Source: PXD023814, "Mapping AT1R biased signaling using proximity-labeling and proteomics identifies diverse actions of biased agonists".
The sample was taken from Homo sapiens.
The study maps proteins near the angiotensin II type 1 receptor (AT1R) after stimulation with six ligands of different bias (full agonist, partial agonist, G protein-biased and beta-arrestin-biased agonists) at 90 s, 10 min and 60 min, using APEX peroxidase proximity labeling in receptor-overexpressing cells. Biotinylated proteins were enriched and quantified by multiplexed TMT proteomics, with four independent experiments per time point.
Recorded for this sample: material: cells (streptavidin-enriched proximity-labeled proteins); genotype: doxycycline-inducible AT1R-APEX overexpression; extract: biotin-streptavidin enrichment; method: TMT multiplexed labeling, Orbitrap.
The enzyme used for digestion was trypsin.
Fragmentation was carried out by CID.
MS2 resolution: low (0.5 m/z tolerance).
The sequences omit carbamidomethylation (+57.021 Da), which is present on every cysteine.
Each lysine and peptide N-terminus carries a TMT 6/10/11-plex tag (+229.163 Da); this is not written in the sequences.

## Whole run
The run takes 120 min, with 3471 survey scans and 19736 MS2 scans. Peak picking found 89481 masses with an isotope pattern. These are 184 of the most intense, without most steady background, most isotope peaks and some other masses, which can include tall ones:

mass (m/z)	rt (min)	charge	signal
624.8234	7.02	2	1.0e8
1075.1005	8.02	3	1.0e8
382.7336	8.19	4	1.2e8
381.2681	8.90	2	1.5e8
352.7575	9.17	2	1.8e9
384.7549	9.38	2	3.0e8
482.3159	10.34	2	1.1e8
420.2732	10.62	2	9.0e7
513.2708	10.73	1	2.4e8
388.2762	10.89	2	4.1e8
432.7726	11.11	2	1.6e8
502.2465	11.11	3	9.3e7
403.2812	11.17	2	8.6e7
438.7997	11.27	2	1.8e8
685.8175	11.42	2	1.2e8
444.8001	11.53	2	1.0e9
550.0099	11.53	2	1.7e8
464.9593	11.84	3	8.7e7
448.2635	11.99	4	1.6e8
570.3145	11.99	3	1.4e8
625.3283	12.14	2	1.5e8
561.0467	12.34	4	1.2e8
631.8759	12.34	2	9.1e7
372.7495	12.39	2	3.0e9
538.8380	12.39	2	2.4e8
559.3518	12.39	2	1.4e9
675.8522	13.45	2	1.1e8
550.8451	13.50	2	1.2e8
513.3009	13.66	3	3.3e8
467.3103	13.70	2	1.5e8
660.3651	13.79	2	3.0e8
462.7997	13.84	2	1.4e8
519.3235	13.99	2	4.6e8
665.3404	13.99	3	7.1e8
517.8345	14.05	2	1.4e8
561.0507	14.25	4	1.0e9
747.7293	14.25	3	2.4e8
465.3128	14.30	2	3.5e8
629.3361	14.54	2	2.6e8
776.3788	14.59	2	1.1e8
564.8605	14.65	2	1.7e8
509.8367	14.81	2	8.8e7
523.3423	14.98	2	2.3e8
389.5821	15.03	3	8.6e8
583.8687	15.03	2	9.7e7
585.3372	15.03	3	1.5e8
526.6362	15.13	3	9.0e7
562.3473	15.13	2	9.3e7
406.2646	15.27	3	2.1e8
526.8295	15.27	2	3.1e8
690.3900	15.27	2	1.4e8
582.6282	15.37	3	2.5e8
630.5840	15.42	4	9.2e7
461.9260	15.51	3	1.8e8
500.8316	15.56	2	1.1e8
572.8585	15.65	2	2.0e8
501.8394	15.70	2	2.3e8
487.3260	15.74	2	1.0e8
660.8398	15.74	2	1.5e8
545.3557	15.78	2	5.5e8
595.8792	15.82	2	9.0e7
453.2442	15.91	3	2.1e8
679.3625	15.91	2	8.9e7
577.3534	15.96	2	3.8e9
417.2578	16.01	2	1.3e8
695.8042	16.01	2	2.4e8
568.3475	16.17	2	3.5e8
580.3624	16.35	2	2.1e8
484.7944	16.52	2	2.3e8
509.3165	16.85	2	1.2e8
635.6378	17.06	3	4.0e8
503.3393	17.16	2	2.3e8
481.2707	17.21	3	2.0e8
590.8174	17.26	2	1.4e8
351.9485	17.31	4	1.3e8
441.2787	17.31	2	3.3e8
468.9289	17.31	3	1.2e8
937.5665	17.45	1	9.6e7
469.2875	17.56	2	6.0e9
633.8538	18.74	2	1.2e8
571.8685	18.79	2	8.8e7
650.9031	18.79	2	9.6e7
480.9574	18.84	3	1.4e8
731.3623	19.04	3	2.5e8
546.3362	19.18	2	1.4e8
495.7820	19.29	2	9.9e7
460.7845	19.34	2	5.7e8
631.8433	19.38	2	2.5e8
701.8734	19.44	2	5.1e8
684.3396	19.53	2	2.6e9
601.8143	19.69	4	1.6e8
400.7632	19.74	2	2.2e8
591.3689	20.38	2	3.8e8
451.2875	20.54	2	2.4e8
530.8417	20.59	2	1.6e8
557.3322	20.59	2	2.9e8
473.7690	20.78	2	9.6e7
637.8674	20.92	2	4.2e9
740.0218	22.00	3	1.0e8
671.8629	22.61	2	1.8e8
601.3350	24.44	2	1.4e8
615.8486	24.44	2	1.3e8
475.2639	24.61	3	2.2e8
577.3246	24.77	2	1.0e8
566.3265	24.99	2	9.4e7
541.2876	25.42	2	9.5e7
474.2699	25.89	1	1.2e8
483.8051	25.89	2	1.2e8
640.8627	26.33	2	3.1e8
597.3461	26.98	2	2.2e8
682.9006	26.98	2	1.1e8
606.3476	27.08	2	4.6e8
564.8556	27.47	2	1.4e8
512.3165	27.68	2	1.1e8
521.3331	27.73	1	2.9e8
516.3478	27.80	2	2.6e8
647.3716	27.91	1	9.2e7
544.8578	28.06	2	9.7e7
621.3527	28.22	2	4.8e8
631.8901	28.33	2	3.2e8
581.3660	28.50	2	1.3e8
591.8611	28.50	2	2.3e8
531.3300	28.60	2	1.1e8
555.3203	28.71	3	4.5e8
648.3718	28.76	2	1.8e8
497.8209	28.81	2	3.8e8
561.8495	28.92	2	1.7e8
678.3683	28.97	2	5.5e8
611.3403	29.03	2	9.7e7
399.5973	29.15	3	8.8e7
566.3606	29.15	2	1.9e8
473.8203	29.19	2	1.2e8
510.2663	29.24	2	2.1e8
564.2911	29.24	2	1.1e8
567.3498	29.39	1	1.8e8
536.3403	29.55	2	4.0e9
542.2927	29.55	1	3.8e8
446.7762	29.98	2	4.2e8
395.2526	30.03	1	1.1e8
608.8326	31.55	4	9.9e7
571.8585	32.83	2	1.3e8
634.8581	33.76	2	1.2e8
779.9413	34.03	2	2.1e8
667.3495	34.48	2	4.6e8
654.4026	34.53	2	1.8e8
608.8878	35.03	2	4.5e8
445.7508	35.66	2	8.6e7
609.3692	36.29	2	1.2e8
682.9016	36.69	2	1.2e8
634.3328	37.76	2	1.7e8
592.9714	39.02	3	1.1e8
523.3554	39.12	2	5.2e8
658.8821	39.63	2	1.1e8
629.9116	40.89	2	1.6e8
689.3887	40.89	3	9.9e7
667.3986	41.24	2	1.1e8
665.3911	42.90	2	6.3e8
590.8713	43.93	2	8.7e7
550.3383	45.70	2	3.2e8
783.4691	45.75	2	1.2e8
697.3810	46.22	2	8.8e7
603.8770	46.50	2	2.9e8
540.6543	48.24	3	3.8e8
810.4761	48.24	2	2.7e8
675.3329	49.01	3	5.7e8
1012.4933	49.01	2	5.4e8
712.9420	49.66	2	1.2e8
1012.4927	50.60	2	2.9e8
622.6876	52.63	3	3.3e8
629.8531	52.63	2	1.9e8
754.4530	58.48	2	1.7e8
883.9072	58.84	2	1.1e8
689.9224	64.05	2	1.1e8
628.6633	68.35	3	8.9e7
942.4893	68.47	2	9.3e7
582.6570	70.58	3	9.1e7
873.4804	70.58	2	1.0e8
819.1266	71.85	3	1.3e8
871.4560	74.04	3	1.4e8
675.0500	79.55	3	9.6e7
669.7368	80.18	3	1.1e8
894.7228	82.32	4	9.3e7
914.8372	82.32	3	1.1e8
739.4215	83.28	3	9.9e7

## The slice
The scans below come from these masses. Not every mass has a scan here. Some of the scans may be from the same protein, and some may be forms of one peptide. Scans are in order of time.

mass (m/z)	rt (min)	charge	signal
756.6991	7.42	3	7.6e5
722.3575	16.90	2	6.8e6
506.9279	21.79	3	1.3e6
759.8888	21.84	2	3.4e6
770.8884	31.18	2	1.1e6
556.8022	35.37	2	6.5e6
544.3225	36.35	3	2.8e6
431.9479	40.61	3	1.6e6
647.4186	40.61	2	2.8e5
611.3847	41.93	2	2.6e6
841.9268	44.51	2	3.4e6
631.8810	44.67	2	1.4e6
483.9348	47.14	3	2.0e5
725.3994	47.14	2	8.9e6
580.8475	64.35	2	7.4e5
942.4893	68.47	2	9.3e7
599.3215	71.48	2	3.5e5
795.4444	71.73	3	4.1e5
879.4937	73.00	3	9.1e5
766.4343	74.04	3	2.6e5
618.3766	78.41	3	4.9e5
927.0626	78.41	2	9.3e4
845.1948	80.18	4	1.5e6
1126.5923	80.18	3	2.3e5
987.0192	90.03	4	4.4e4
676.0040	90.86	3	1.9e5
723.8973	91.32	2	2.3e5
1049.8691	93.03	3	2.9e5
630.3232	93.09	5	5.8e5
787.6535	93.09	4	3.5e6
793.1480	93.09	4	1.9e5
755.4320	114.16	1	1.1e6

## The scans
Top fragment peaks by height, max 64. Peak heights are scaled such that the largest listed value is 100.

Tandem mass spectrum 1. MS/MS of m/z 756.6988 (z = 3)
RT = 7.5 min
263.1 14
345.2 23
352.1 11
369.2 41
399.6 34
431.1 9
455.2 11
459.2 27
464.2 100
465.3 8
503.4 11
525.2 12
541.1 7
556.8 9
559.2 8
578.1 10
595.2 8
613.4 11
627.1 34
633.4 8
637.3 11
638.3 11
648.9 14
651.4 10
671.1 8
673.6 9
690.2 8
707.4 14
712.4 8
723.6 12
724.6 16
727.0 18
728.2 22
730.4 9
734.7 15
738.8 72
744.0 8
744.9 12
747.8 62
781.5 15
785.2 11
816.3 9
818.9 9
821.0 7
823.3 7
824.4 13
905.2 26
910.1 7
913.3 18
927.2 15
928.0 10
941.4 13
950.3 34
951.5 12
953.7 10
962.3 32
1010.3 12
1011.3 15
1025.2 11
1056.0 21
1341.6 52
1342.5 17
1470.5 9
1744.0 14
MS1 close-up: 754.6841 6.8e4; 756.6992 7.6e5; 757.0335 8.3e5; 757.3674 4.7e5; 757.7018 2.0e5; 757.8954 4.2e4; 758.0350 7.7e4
Identified fragments: y3 +PPR 369.2; y4 +R 525.2; y4 2+ 263.1; y7 2+ +GSE 399.6; y8 +E 927.2; y8 2+ 464.2; y17 2+ 905.2; y18 2+ +N 962.3; b1 +D 345.2; b2 +N 459.2; b4 +PA 627.1; b5 +T 728.2; b6 +G 785.2; b7 +Q 913.3; b9 2+ +QN 578.1; b11 +AD 1341.6; b11 2+ 671.1; b12 +E 1470.5; b16 2+ 950.3; y3-NH3 352.1; y5-NH3 637.3; b12-H2O 2+ 727.0; b16-H2O 2+ 941.4; a2 431.1; b11 isotope 1342.5
Sequences that fit:
1) DNPATGQQNADEGSERPPR: confident
Source protein: Pleckstrin homology domain-containing family G member 1 (PLEKHG1, Q9ULL1)

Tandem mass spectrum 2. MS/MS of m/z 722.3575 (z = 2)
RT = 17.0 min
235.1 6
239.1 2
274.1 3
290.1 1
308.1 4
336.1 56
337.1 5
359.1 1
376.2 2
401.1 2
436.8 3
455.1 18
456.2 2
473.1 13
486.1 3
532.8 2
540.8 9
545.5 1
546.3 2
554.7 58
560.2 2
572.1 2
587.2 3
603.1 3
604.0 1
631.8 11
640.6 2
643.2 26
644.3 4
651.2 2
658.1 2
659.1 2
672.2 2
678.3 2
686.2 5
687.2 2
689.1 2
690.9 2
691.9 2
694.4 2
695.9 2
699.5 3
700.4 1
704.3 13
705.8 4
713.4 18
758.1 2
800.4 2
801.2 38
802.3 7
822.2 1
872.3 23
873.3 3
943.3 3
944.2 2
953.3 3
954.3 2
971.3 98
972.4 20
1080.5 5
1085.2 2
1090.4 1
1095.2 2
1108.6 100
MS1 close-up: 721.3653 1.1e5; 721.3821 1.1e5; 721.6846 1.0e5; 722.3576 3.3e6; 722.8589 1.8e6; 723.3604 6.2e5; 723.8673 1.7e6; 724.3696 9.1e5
Identified fragments: y3 +PGY 336.1; y6 +AVH 643.2; y9 +NVD 971.3; y9 2+ 486.1; b3 +ENN 587.2; b4 +V 686.2; b5 +D 801.2; b6 +A 872.3; b8 +VH 1108.6; b8 2+ 554.7; b10 2+ +PG 631.8; b2-H2O 455.1; a8 1080.5; y4 or b2 473.1; p-H2O 2+ 713.4; y6 isotope 644.3; b4 isotope 687.2; b5 isotope 802.3; b6 isotope 873.3; y9 isotope 972.4
Sequences that fit:
1) ENNVDAVHPGY: confident
Source protein: Pyruvate carboxylase, mitochondrial (PC, P11498)

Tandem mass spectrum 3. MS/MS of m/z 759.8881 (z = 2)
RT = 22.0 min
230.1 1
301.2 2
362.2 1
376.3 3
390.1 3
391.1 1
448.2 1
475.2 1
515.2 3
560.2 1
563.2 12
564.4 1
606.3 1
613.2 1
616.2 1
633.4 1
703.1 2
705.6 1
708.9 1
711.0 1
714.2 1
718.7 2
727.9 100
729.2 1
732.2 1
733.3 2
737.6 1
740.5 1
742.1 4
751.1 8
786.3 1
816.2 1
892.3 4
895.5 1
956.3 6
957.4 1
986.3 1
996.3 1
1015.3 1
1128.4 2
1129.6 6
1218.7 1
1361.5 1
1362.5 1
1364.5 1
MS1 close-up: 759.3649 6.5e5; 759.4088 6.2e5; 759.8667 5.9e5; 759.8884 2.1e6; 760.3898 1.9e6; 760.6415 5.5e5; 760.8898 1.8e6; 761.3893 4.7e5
Identified fragments: y1 +K 376.3; y6 956.3; b3 +AFD 563.2; y6 isotope 957.4
Sequences that fit:
1) AFDCTATM(+15.99)K: confident
Source protein: Pyruvate carboxylase, mitochondrial (PC, P11498)

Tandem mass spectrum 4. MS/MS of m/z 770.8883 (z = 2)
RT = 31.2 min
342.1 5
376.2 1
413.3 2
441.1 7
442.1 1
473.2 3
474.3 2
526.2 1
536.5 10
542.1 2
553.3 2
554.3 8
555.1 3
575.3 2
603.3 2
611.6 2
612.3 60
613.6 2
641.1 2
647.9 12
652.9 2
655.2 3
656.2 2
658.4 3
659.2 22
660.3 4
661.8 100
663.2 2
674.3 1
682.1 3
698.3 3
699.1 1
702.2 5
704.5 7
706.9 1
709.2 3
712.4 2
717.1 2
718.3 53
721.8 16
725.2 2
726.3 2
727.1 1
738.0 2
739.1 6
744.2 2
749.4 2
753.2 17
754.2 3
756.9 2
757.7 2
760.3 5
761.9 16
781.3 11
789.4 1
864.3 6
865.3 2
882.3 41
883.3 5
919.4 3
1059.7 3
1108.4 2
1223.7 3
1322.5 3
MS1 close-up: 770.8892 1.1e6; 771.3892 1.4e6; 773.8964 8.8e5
Identified fragments: y6 659.2; y7 +T 760.3; b4 682.1; b5 +V 781.3; b6 +T 882.3; b9 2+ +PED 612.3; b10 +V 1322.5; b10 2+ 661.8; b11 2+ +L 718.3; y6-H2O 641.1; b6-H2O 864.3; a5 753.2; p-H2O 2+ 761.9; y6 isotope 660.3; b6-H2O isotope 865.3; b6 isotope 883.3
Sequences that fit:
1) HGEEVTPEDVLS: confident
Source protein: Pyruvate carboxylase, mitochondrial (PC, P11498)

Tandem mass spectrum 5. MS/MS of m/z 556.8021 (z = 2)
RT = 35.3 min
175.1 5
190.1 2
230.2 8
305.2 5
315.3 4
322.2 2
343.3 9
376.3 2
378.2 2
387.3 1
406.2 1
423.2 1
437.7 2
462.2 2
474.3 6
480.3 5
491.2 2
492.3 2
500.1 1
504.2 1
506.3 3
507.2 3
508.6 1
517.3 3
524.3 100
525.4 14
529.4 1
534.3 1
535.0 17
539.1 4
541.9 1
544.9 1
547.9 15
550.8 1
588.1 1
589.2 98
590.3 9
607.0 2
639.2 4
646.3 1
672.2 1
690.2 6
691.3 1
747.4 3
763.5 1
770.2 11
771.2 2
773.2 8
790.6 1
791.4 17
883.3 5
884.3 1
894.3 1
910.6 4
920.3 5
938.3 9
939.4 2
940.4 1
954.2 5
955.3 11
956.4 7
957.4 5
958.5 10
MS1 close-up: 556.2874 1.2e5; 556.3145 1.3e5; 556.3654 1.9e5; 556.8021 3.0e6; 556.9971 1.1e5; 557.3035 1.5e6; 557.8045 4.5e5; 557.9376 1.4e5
Identified fragments: y1 +R 175.1; y2 +F 322.2; y4 +TT 524.3; y5 +D 639.2; y6 +M 770.2; b1 +L 343.3; b2 +M 474.3; b3 +D 589.2; b4 +T 690.2; b5 +T 791.4; b6 +F 938.3; y2-NH3 305.2; y4-H2O 506.3; y4-NH3 507.2; b5-H2O 773.2; b6-H2O 920.3; a1 315.3; p-H2O 2+ 547.9; y4 isotope 525.4; b3 isotope 590.3; b4 isotope 691.3; y6 isotope 771.2; b6 isotope 939.4
Sequences that fit:
1) LMDTTFR: confident
Source protein: Pyruvate carboxylase, mitochondrial (PC, P11498)

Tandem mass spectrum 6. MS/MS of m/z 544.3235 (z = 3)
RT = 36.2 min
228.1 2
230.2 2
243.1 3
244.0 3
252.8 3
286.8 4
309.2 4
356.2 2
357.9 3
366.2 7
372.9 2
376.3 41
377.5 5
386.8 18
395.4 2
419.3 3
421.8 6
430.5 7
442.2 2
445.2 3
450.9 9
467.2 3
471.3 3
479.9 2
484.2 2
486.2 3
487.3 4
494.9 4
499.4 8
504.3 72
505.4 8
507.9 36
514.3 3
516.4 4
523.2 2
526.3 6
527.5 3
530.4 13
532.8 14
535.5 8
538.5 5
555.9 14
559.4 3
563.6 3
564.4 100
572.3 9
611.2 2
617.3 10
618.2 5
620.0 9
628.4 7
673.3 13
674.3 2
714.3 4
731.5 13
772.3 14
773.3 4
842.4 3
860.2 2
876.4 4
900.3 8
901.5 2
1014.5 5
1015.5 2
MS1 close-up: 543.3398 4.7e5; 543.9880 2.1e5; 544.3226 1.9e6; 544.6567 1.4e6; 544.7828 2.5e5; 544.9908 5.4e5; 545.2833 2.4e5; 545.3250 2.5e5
Identified fragments: y4 504.3; y5 +I 617.3; y9 2+ 530.4; b3 +TQI 572.3; b5 +VT 772.3; b5 2+ 386.8; b7 +EI 1014.5; b7 2+ 507.9; b8 2+ +I 564.4; y4-H2O 486.2; y4 isotope 505.4; y5 isotope 618.2; b5 isotope 773.3; b7 isotope 1015.5
Sequences that fit:
1) TQIVTEIISEIR: likely
Source protein: Condensin complex subunit 3 (NCAPG, Q9BPX3), if the peptide is right

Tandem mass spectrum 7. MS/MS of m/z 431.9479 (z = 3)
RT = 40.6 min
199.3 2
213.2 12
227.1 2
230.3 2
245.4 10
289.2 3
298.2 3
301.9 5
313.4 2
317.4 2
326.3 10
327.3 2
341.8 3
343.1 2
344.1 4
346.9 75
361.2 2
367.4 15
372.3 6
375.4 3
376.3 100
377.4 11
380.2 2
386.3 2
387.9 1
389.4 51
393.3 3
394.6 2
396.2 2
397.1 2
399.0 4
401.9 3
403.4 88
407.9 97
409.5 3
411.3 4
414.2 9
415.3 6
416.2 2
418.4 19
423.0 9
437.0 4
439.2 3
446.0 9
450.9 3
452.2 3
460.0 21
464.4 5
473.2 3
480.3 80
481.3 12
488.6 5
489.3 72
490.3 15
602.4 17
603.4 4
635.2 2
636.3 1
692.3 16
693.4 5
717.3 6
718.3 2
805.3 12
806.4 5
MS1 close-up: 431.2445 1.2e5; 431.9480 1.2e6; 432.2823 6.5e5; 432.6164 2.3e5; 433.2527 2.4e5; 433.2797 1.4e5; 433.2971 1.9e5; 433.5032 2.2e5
Identified fragments: y1 +K 376.3; y2 +I 489.3; y2 2+ 245.4; y3 +I 602.4; y4 +D 717.3; y5 2+ +P 407.9; y6 2+ +I 464.4; b2 +HI 480.3; b4 +PD 692.3; b4 2+ 346.9; b5 +I 805.3; b5 2+ 403.4; b6 2+ +I 460.0; a2 452.2; y1 isotope 377.4; b2 isotope 481.3; y2 isotope 490.3; y3 isotope 603.4; b4 isotope 693.4; y4 isotope 718.3; b5 isotope 806.4
Sequences that fit:
1) HIPDIIK: confident
Source protein: Pyruvate carboxylase, mitochondrial (PC, P11498)

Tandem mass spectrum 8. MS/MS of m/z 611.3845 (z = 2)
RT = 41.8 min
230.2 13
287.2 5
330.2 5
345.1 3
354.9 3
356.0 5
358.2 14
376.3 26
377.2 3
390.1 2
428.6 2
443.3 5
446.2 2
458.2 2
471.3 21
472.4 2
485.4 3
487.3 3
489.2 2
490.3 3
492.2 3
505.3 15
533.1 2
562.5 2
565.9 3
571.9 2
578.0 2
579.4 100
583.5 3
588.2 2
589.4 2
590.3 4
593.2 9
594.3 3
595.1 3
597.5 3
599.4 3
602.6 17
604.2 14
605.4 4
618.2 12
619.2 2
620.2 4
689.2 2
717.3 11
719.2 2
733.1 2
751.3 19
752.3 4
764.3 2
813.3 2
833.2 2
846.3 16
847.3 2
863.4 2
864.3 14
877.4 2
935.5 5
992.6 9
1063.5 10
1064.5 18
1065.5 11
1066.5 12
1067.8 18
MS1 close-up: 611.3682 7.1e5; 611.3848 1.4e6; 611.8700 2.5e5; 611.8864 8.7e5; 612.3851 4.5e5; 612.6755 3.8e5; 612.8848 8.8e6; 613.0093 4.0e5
Identified fragments: y2 +EK 505.3; y3 +V 604.2; y4 +F 751.3; y5 +L 864.3; y6 +A 935.5; b1 +G 287.2; b2 +A 358.2; b3 +L 471.3; b4 +F 618.2; b5 +V 717.3; b6 +E 846.3; y2-H2O 487.3; a2 330.2; a3 443.3; a4 590.3; y1 or y4 2+ 376.3; p-H2O 2+ 602.6; b3 isotope 472.4; y3 isotope 605.4; b4 isotope 619.2; y4 isotope 752.3
Sequences that fit:
1) GALFVEK: confident
Source protein: Pyruvate carboxylase, mitochondrial (PC, P11498)

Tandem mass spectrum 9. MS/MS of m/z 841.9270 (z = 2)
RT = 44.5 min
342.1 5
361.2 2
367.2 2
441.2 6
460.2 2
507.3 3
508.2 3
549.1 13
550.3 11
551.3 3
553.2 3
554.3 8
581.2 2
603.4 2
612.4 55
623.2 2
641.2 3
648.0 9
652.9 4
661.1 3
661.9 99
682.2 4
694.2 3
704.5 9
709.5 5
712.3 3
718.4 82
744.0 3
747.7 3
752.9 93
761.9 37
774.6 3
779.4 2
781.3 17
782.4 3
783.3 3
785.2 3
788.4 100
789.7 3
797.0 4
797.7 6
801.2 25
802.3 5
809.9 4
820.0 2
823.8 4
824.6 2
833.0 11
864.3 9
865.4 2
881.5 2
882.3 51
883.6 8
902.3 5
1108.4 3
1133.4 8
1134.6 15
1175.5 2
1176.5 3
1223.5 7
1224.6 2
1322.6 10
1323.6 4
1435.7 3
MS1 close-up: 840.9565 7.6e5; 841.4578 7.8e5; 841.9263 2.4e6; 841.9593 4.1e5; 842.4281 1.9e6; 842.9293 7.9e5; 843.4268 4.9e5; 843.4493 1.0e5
Compared with scan 4, this peptide measures about 142.08 Da heavier. Shared peaks include scan 4's b4, b5, b6, b9 2+, b10, b10 2+ and b11 2+. Moved by the same mass: scan 4's y6 to 801.2 (y8 here).
Identified fragments: y4 361.2; y5 +V 460.2; y8 +PED 801.2; b1 +H 367.2; b3 +GE 553.2; b4 +E 682.2; b5 +V 781.3; b6 +T 882.3; b8 +PE 1108.4; b9 +D 1223.5; b9 2+ 612.4; b10 +V 1322.6; b10 2+ 661.9; b11 +L 1435.7; b11 2+ 718.4; b12 2+ +S 761.9; b6-H2O 864.3; b12-H2O 2+ 752.9; b13-H2O 2+ 788.4; p-H2O 2+ 833.0; b5 isotope 782.4; y8 isotope 802.3; b6-H2O isotope 865.4; b9 isotope 1224.6; b10 isotope 1323.6
Sequences that fit:
1) HGEEVTPEDVLSAA: confident
Source protein: Pyruvate carboxylase, mitochondrial (PC, P11498)

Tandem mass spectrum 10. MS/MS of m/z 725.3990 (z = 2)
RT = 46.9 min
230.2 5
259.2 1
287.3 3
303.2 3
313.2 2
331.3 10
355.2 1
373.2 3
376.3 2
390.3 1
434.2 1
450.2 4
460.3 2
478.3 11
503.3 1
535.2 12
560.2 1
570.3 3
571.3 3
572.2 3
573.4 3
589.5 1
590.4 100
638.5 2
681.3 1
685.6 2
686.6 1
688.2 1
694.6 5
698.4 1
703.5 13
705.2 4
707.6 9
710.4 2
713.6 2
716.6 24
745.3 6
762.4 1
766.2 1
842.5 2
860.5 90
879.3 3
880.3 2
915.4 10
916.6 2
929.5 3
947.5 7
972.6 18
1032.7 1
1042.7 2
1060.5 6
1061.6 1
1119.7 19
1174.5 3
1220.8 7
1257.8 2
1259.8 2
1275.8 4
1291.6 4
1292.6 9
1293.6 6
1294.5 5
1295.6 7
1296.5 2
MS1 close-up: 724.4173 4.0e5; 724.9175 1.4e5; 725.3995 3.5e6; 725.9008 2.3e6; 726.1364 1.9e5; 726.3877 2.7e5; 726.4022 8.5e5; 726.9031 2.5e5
Identified fragments: y3 +NTR 390.3; y5 +SL 590.4; y6 +D 705.2; y8 +PL 915.4; y9 +G 972.6; y10 +F 1119.7; b1 +T 331.3; b2 +F 478.3; b3 +G 535.2; b5 +PL 745.3; b6 +D 860.5; b7 +S 947.5; b8 +L 1060.5; b9 +N 1174.5; b10 +T 1275.8; y3-NH3 373.2; y5-H2O 572.2; b2-H2O 460.3; b6-H2O 842.5; b7-H2O 929.5; b10-H2O 1257.8; a1 303.2; a2 450.2; p-H2O 2+ 716.6; y8 isotope 916.6; b8 isotope 1061.6
Sequences that fit:
1) TFGPLDSLNTR: confident
Source protein: Pyruvate carboxylase, mitochondrial (PC, P11498)

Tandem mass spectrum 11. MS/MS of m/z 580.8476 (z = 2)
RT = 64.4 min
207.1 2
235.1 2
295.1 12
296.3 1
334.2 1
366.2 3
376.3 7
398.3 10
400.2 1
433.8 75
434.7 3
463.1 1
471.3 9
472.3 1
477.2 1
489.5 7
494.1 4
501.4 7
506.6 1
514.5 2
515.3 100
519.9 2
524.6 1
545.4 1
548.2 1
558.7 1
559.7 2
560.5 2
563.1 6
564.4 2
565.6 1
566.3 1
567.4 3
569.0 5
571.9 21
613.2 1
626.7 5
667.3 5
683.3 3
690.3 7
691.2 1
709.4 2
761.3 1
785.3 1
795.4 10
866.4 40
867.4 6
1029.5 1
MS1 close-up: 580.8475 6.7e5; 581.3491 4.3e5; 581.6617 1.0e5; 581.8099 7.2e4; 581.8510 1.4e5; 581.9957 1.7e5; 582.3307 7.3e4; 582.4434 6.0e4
Identified fragments: y2 +YL 295.1; y3 +A 366.2; y4 +Q 494.1; y6 +PV 690.3; b3 +GLA 471.3; b5 +PV 667.3; b6 +Q 795.4; b7 +A 866.4; b8 +Y 1029.5; p-H2O 2+ 571.9; b3 isotope 472.3; y6 isotope 691.2; b7 isotope 867.4
Sequences that fit:
1) GLAPVQAYL: confident
Source protein: Pyruvate carboxylase, mitochondrial (PC, P11498)

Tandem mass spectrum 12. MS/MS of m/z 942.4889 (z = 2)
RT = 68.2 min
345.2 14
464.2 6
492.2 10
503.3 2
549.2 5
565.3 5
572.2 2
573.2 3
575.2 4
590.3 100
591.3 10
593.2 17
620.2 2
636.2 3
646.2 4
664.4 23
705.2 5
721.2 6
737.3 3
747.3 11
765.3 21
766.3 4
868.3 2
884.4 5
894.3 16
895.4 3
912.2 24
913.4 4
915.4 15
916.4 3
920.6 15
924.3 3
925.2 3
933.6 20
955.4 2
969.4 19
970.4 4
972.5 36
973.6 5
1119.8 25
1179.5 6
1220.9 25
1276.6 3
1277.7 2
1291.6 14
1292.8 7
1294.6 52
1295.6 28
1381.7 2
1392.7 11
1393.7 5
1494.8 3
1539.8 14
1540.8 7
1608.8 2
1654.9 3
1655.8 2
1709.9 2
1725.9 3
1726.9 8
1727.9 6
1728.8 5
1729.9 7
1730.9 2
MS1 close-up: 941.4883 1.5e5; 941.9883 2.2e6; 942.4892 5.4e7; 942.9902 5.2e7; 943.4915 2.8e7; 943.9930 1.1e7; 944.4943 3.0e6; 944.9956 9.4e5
Relative to scan 10, the neutral mass is about 434.18 Da heavier. The peaks in common include scan 10's y5, y6, y8 and y9. Shifted by that mass: scan 10's b1 to 765.3 (b5 here), b3 to 969.4 (b7 here), b5 to 1179.5 (b9 here), b6 to 1294.6 (b10 here), b7 to 1381.7 (b11 here).
Identified fragments: y4 503.3; y5 +S 590.3; y6 +D 705.2; y8 +PL 915.4; y9 +G 972.5; y12 +ATF 1291.6; y13 +T 1392.7; y14 +F 1539.8; b1 +D 345.2; b2 +F 492.2; b3 +T 593.2; b4 +A 664.4; b5 +T 765.3; b7 +FG 969.4; b9 +PL 1179.5; b10 +D 1294.6; b11 +S 1381.7; b12 +L 1494.8; b13 +N 1608.8; b14 +T 1709.9; y5-H2O 572.2; y5-NH3 573.2; y9-NH3 955.4; b3-H2O 575.2; b5-H2O 747.3; b6-H2O 894.3; b10-H2O 1276.6; a2 464.2; a3 565.3; a5 737.3; a6 884.4; p-H2O 2+ 933.6; y5 isotope 591.3; b5 isotope 766.3; y8 isotope 916.4; b7 isotope 970.4; y9 isotope 973.6; b10-H2O isotope 1277.7; y12 isotope 1292.8; b10 isotope 1295.6; y13 isotope 1393.7; y14 isotope 1540.8
Sequences that fit:
1) DFTATFGPLDSLNTR: confident
Source protein: Pyruvate carboxylase, mitochondrial (PC, P11498)

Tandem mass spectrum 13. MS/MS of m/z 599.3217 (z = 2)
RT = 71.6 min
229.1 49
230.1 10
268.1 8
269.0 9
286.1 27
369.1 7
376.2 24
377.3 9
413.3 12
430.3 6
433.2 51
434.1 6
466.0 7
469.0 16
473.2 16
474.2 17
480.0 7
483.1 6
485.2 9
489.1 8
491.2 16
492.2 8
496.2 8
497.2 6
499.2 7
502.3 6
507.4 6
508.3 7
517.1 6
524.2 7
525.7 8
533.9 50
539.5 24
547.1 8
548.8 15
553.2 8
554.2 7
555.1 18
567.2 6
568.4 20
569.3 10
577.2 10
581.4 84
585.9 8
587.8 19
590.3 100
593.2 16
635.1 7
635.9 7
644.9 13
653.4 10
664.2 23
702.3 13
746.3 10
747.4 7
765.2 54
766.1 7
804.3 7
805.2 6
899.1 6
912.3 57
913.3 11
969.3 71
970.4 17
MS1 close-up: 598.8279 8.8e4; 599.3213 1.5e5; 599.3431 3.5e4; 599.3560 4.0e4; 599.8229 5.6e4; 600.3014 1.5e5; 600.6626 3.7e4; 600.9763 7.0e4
Compared with scan 12, this peptide measures about 686.33 Da lighter. Shared peaks include scan 12's b2, b3, b4, b5 and b7. Shifted by that mass: that scan's y8 to 229.1 (y2 here), y9 to 286.1 (y3 here).
Identified fragments: y2 +PL 229.1; y3 +G 286.1; y4 +F 433.2; b2 +DF 492.2; b3 +T 593.2; b4 +A 664.2; b5 +T 765.2; b6 +F 912.3; b7 +G 969.3; y3-H2O 268.1; y3-NH3 269.0; b2-H2O 474.2; p-H2O 2+ 590.3; y4 isotope 434.1; b5 isotope 766.1; b6 isotope 913.3; b7 isotope 970.4
Sequences that fit:
1) DFTATFGPL: confident
Source protein: Pyruvate carboxylase, mitochondrial (PC, P11498)

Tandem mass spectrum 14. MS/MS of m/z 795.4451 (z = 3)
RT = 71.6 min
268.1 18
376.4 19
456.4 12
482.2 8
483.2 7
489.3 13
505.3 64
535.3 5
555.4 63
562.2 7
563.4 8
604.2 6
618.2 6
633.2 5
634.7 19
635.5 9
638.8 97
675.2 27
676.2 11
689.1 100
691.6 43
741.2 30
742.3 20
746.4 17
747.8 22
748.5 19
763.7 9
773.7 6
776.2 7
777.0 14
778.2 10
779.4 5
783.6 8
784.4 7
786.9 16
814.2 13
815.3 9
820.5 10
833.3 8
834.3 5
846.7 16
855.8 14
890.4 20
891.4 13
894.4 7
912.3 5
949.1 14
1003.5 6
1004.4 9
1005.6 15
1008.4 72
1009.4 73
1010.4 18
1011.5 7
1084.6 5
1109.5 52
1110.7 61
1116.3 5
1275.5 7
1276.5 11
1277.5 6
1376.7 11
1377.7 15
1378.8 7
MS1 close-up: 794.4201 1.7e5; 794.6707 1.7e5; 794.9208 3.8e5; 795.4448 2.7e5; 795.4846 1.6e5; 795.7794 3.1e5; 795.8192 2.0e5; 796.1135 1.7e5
Identified fragments: y7 741.2; y10 +PIG 1008.4; y13 +PAV 1275.5; y13 2+ 638.8; b6 814.2; b9 +PVV 1109.5; b9 2+ 555.4; b12 +PAV 1376.7; b12 2+ 689.1; b19 2+ 1003.5; y9 2+ or b7 2+ 456.4
Sequences that fit:
1) SPSPTDPVVPAVPIGPPPAGFR: probable
Source protein: Pyruvate carboxylase, mitochondrial (PC, P11498)

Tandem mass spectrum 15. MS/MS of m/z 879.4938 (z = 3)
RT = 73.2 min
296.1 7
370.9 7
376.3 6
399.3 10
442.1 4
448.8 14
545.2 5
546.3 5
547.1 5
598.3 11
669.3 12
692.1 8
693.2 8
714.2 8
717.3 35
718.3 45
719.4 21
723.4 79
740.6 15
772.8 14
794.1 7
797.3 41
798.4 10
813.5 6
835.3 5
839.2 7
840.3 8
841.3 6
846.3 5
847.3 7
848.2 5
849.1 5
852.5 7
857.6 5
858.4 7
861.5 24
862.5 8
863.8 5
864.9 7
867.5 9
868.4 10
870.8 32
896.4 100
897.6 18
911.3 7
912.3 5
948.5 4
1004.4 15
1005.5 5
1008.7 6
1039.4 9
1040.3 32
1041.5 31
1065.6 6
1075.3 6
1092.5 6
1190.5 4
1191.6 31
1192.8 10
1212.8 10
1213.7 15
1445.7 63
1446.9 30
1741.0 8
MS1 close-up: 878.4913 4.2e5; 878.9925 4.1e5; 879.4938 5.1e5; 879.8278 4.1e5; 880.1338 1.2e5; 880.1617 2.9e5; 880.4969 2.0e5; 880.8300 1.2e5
Identified fragments: y9 1004.4; y10 +A 1075.3; y11 +D 1190.5; y14 +PGT 1445.7; y14 2+ 723.4; y15 2+ +V 772.8; y17 +PV 1741.0; y17 2+ 870.8; y22 3+ 718.3; b4 598.3; b5 +A 669.3; b6 +A 740.6; b7 +G 797.3; b7 2+ 399.3; b8 +V 896.4; b8 2+ 448.8; b10 +PV 1092.5; b11 +V 1191.6; y16-H2O 2+ 813.5; a8 868.4; b7 isotope 798.4; b8 isotope 897.6; y9 isotope 1005.5; b11 isotope 1192.8
Sequences that fit:
1) AIAIAAGVPVVPGTDAPITSLHEAH: confident
Source protein: Pyruvate carboxylase, mitochondrial (PC, P11498)

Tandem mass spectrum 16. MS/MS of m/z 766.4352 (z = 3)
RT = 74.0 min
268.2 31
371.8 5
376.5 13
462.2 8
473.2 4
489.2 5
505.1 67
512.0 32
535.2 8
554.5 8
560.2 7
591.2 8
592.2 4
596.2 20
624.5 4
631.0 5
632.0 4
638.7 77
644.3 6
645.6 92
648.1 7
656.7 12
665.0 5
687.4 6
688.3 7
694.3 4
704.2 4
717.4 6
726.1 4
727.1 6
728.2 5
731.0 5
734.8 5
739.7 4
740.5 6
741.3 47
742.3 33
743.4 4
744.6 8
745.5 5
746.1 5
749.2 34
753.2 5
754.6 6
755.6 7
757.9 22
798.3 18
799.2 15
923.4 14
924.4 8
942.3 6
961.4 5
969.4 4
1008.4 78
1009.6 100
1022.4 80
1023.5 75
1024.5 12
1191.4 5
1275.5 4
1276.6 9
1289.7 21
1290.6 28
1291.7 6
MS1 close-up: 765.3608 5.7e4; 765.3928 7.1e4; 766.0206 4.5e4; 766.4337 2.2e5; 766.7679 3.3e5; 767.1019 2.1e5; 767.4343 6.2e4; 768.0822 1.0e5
Compared with scan 14, this peptide measures about 87.03 Da lighter. Shared peaks include scan 14's y7, y10, y13 and y13 2+. Shifted by that mass, divided by the ion's charge: scan 14's b6 to 727.1 (b5 here), b9 to 1022.4 (b8 here), b12 to 1289.7 (b11 here), b12 2+ to 645.6 (b11 2+ here).
Identified fragments: y6 644.3; y7 +P 741.3; y8 +G 798.3; y10 +PI 1008.4; y10 2+ 505.1; y13 +PAV 1275.5; y13 2+ 638.7; y19 2+ 942.3; b5 727.1; b7 +PV 923.4; b7 2+ 462.2; b8 +V 1022.4; b10 2+ +PA 596.2; b11 +V 1289.7; b11 2+ 645.6
Sequences that fit:
1) PSPTDPVVPAVPIGPPPAGFR: probable
Source protein: Pyruvate carboxylase, mitochondrial (PC, P11498)

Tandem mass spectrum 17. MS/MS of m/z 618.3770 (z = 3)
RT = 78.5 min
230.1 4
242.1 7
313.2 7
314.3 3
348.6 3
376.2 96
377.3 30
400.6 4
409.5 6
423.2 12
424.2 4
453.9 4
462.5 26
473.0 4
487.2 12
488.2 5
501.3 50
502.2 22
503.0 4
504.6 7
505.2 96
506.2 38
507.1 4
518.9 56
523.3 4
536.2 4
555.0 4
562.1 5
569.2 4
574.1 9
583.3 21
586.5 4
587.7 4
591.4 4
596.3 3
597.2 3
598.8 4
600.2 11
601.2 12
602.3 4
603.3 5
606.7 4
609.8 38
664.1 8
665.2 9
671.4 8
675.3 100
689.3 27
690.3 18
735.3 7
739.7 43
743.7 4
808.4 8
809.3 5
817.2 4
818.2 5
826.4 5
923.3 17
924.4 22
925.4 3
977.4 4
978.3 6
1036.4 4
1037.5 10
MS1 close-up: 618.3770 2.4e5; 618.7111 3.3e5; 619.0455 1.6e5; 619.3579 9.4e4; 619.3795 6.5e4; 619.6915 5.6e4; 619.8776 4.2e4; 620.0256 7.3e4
Identified fragments: y1 +K 376.2; y2 +E 505.2; y4 +AL 689.3; y7 2+ +DLQ 523.3; b3 +ASL 501.3; b6 +PPL 808.4; b7 +D 923.3; b7 2+ 462.5; b8 2+ +L 518.9; b9 2+ +Q 583.3; b11 2+ +AL 675.3; b12 2+ +E 739.7; y2-H2O 487.2; y3-H2O 600.2; y4-H2O 671.4; y1 isotope 377.3; b3 isotope 502.2; y2 isotope 506.2; b6 isotope 809.3
Sequences that fit:
1) ASLPPLDLQALEK: confident
Source protein: Pyruvate carboxylase, mitochondrial (PC, P11498)

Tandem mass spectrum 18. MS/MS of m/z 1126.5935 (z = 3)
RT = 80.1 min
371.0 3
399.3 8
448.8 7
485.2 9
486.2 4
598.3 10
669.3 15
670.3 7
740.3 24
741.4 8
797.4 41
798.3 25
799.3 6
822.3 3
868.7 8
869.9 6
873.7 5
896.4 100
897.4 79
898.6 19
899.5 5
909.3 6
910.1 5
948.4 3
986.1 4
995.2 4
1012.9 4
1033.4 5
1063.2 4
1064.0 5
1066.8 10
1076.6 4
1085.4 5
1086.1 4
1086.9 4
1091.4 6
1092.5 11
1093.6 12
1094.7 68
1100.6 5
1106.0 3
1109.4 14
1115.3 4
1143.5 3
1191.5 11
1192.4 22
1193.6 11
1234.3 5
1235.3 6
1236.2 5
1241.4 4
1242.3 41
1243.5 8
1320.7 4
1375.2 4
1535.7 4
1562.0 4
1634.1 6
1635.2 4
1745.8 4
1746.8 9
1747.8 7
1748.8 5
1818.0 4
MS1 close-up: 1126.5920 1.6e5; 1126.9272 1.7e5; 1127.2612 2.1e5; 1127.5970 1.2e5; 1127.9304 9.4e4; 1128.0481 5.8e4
Compared with scan 15, this peptide measures about 741.30 Da heavier. Recurring here: scan 15's b4, b5, b6, b7, b8, b10 and b11. Shifted by that mass, divided by the ion's charge: scan 15's y9 to 1745.8 (y15 here), y15 2+ to 1143.5 (y21 2+ here), y17 2+ to 1241.4 (y23 2+ here).
Identified fragments: y10 1234.3; y13 +TSL 1535.7; y15 +PI 1745.8; y16 2+ +A 909.3; y20 2+ 1093.6; y21 2+ +V 1143.5; y23 2+ +PV 1241.4; b3 +AIA 485.2; b4 +I 598.3; b5 +A 669.3; b6 +A 740.3; b7 +G 797.4; b8 +V 896.4; b10 +PV 1092.5; b11 +V 1191.5; b5 isotope 670.3; b6 isotope 741.4; b7 isotope 798.3
Sequences that fit:
1) AIAIAAGVPVVPGTDAPITSLHEAHEFSNTY: probable
Source protein: Pyruvate carboxylase, mitochondrial (PC, P11498)

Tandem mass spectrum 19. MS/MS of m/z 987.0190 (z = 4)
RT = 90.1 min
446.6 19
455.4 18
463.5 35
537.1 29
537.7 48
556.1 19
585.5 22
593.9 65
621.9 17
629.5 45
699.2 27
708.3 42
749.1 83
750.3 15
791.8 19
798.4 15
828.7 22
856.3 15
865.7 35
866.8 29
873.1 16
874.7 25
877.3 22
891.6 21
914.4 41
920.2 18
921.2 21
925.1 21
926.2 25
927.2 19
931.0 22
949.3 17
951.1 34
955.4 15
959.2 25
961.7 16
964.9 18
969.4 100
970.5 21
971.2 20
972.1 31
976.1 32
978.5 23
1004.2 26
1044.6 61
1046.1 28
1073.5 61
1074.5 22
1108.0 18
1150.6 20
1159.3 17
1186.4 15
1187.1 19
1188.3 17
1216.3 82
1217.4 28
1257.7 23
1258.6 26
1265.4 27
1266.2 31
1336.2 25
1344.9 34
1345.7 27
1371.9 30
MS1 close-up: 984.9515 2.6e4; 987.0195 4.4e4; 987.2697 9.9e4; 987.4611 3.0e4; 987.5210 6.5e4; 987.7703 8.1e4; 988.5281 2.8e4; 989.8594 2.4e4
Identified fragments: y5 585.5; y10 2+ 621.9; y18 2+ 1108.0; y20 2+ +DT 1216.3; y23 2+ +GTV 1344.9; b5 798.4; b7 +QF 1073.5; b9 +LA 1257.7; y11 or y24-NH3 2+ 1371.9; b7 isotope 1074.5
Sequences that fit:
1) VLNNQQFLAGTVDTQFIDENPELFQLRPAQNR: confident
Source protein: Pyruvate carboxylase, mitochondrial (PC, P11498)

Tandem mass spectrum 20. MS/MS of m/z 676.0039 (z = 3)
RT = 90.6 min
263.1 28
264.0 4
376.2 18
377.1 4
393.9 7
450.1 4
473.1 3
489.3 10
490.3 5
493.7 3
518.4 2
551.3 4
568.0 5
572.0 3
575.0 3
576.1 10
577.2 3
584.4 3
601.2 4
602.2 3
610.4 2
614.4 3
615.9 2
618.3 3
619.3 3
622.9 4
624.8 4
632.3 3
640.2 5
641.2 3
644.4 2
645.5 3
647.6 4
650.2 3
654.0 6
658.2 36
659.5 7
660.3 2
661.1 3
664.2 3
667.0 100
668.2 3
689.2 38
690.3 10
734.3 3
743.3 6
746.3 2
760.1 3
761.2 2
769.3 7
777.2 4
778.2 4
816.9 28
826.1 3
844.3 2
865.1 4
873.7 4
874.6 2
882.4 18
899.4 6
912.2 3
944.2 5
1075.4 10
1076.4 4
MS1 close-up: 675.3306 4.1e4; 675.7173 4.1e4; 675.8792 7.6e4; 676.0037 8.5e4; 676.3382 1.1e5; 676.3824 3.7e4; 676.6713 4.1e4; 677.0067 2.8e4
Identified fragments: y2 +PF 263.1; y7 912.2; b3 +CSV 576.1; b4 +L 689.2; b6 +PL 899.4; b12 2+ 816.9; b13 2+ +M 882.4; b3 isotope 577.2; b4 isotope 690.3
Sequences that fit:
1) CSVLPLSQNQEFMPF: probable
Source protein: Glycine--tRNA ligase (GARS1, P41250)

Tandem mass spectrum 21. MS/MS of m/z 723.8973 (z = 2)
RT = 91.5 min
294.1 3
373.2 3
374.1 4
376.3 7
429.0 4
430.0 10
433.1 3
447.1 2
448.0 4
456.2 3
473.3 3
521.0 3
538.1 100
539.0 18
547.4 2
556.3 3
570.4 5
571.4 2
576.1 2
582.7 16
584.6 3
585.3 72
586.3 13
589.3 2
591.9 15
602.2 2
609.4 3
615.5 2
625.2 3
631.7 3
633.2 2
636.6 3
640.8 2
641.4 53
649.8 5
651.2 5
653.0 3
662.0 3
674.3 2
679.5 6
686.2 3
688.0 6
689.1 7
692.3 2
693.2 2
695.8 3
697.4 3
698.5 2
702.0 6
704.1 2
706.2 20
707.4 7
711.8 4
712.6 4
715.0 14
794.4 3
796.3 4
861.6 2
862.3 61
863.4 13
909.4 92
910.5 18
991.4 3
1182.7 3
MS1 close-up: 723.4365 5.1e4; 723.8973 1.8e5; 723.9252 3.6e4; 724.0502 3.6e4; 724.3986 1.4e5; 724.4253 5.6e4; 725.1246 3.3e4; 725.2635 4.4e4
Identified fragments: y2 +QM(+15.99) 294.1; y4 +PF 538.1; y5 +I 651.2; y7 +PN 862.3; b3 +ELI 585.3; b6 +PNI 909.4; y5-H2O 633.2; p-H2O 2+ 715.0; y4 isotope 539.0; b3 isotope 586.3; y7 isotope 863.4; b6 isotope 910.5
Sequences that fit:
1) ELIPNIPFQM(+15.99): unlikely
Source protein: Pyruvate carboxylase, mitochondrial (PC, P11498), if the peptide is right

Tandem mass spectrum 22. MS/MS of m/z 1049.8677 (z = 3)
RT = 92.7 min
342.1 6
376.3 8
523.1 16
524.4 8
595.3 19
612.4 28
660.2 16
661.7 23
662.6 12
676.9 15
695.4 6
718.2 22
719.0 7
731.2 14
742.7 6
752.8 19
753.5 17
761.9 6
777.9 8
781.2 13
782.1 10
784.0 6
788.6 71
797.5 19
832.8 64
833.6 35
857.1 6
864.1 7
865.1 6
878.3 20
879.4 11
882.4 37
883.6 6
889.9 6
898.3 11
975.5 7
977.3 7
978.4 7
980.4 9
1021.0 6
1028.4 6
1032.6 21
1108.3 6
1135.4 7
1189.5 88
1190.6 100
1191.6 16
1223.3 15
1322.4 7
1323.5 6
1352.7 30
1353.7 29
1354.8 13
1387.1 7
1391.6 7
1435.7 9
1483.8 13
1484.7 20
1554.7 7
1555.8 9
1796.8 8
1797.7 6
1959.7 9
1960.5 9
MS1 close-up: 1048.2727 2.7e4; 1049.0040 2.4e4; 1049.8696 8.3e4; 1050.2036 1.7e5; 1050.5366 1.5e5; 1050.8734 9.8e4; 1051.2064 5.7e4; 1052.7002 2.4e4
Against scan 9, this peptide measures about 1464.74 Da heavier. Recurring here: that scan's b8, b9, b9 2+, b10, b10 2+, b11, b11 2+ and b12 2+.
Identified fragments: y1 +K 376.3; y2 +F 523.1; y3 +H 660.2; y4 +A 731.2; y5 +F 878.3; y6 +V 977.3; y8 +PD 1189.5; y8 2+ 595.3; y9 +Y 1352.7; y9 2+ 676.9; y10 +M 1483.8; y11 +A 1554.7; y11 2+ 777.9; y13 2+ +SA 857.1; y16 2+ +DVL 1021.0; y23 2+ 1391.6; b5 781.2; b6 +T 882.4; b8 +PE 1108.3; b9 +D 1223.3; b9 2+ 612.4; b10 +V 1322.4; b10 2+ 661.7; b11 +L 1435.7; b11 2+ 718.2; b12 2+ +S 761.9; b13 2+ +A 797.5; b14 2+ +A 832.8; b15 2+ +M 898.3; b16 2+ +Y 980.4; b17 2+ +P 1028.4; b19 2+ +DV 1135.4; b23 2+ 1387.1; b12-H2O 2+ 752.8; b13-H2O 2+ 788.6; y5 isotope 879.4; b6 isotope 883.6; b10 isotope 1323.5; y9 isotope 1353.7
Sequences that fit:
1) HGEEVTPEDVLSAAMYPDVFAHFK: confident
Source protein: Pyruvate carboxylase, mitochondrial (PC, P11498)

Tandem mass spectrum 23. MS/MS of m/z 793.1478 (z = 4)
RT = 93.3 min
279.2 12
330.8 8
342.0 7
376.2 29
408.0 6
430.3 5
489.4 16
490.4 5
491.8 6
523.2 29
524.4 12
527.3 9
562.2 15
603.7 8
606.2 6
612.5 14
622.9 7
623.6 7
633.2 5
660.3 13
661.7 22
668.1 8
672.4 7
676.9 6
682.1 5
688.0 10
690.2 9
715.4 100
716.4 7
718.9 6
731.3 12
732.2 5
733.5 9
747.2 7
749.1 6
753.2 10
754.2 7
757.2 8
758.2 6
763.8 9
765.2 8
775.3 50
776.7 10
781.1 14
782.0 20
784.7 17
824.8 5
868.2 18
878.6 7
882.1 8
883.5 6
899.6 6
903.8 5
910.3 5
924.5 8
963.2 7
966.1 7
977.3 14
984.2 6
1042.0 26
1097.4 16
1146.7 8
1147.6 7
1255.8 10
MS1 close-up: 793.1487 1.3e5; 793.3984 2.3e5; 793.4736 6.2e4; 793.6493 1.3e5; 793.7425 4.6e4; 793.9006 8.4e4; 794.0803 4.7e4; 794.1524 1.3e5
Compared with scan 22, the neutral mass is about 21.98 Da heavier. The peaks in common include that scan's b9 2+, b10 2+, y1, y2, y3, y4, y5 and y6. Shifted by that mass, divided by the ion's charge: scan 22's y8 2+ to 606.2, y13 2+ to 868.2.
Identified fragments: y1 +K 376.2; y2 +F 523.2; y3 +H 660.3; y3 2+ 330.8; y4 +A 731.3; y5 +F 878.6; y6 +V 977.3; y6 2+ 489.4; y8 2+ +PD(+21.98) 606.2; y13 2+ 868.2; y14 2+ +L 924.5; b5 781.1; b6 +T 882.1; b9 2+ +PED 612.5; b10 2+ +V 661.7; b21 2+ 1255.8; y9 2+ or y16 3+ 688.0; b18 2+ or y7-NH3 1097.4; y2 isotope 524.4; y4 isotope 732.2
Sequences that fit:
1) HGEEVTPEDVLSAAMYPDVFAHFK, carrying a sodium ion in place of a proton (+21.982 Da) at an undetermined site: probable
Source protein: Pyruvate carboxylase, mitochondrial (PC, P11498)

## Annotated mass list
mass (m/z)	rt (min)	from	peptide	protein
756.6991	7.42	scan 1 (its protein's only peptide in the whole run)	DNPATGQQNADEGSERPPR	PLEKHG1 (rests on one peptide)
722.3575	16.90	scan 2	ENNVDAVHPGY	PC
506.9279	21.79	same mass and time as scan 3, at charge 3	AFDCTATM(+15.99)K	PC
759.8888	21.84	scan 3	AFDCTATM(+15.99)K	PC
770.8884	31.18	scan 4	HGEEVTPEDVLS	PC
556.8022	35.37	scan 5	LMDTTFR	PC
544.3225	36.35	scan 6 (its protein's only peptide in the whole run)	TQIVTEIISEIR (uncertain)	NCAPG, if the peptide is right (rests on one peptide)
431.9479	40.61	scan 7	HIPDIIK	PC
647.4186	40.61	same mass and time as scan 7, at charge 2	HIPDIIK	PC
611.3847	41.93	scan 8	GALFVEK	PC
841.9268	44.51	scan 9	HGEEVTPEDVLSAA	PC
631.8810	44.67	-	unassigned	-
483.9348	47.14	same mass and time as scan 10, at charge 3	TFGPLDSLNTR	PC
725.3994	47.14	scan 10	TFGPLDSLNTR	PC
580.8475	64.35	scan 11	GLAPVQAYL	PC
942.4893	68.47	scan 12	DFTATFGPLDSLNTR	PC
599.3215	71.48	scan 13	DFTATFGPL	PC
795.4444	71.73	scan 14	SPSPTDPVVPAVPIGPPPAGFR	PC
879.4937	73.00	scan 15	AIAIAAGVPVVPGTDAPITSLHEAH	PC
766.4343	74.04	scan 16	PSPTDPVVPAVPIGPPPAGFR	PC
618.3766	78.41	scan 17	ASLPPLDLQALEK	PC
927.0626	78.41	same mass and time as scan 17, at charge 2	ASLPPLDLQALEK	PC
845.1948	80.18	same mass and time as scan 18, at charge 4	AIAIAAGVPVVPGTDAPITSLHEAHEFSNTY	PC
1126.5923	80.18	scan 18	AIAIAAGVPVVPGTDAPITSLHEAHEFSNTY	PC
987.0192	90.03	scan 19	VLNNQQFLAGTVDTQFIDENPELFQLRPAQNR	PC
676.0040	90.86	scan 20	CSVLPLSQNQEFMPF	GARS1
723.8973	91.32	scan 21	ELIPNIPFQM(+15.99) (only a guess)	PC, if the peptide is right
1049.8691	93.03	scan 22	HGEEVTPEDVLSAAMYPDVFAHFK	PC
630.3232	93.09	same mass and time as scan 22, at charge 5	HGEEVTPEDVLSAAMYPDVFAHFK	PC
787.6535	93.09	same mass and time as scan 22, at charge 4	HGEEVTPEDVLSAAMYPDVFAHFK	PC
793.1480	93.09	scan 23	HGEEVTPEDVLSAAMYPDVFAHFK plus a sodium ion in place of a proton (+21.982 Da), site not determined	PC
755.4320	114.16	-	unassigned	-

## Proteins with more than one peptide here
- Scans 2, 3, 4, 5, 7, 8, 9, 10, 11, 12, 13, 14, 15, 16, 17, 18, 19, 22 and 23: 18 peptides of Pyruvate carboxylase, mitochondrial (PC, P11498). These scans cover residues 89-104, 108-118, 157-187, 231-237, 465-496, 521-542, 565-571, 847-855, 980-992 and 998-1036 of its 1178 residues. Scan 21 may belong here too.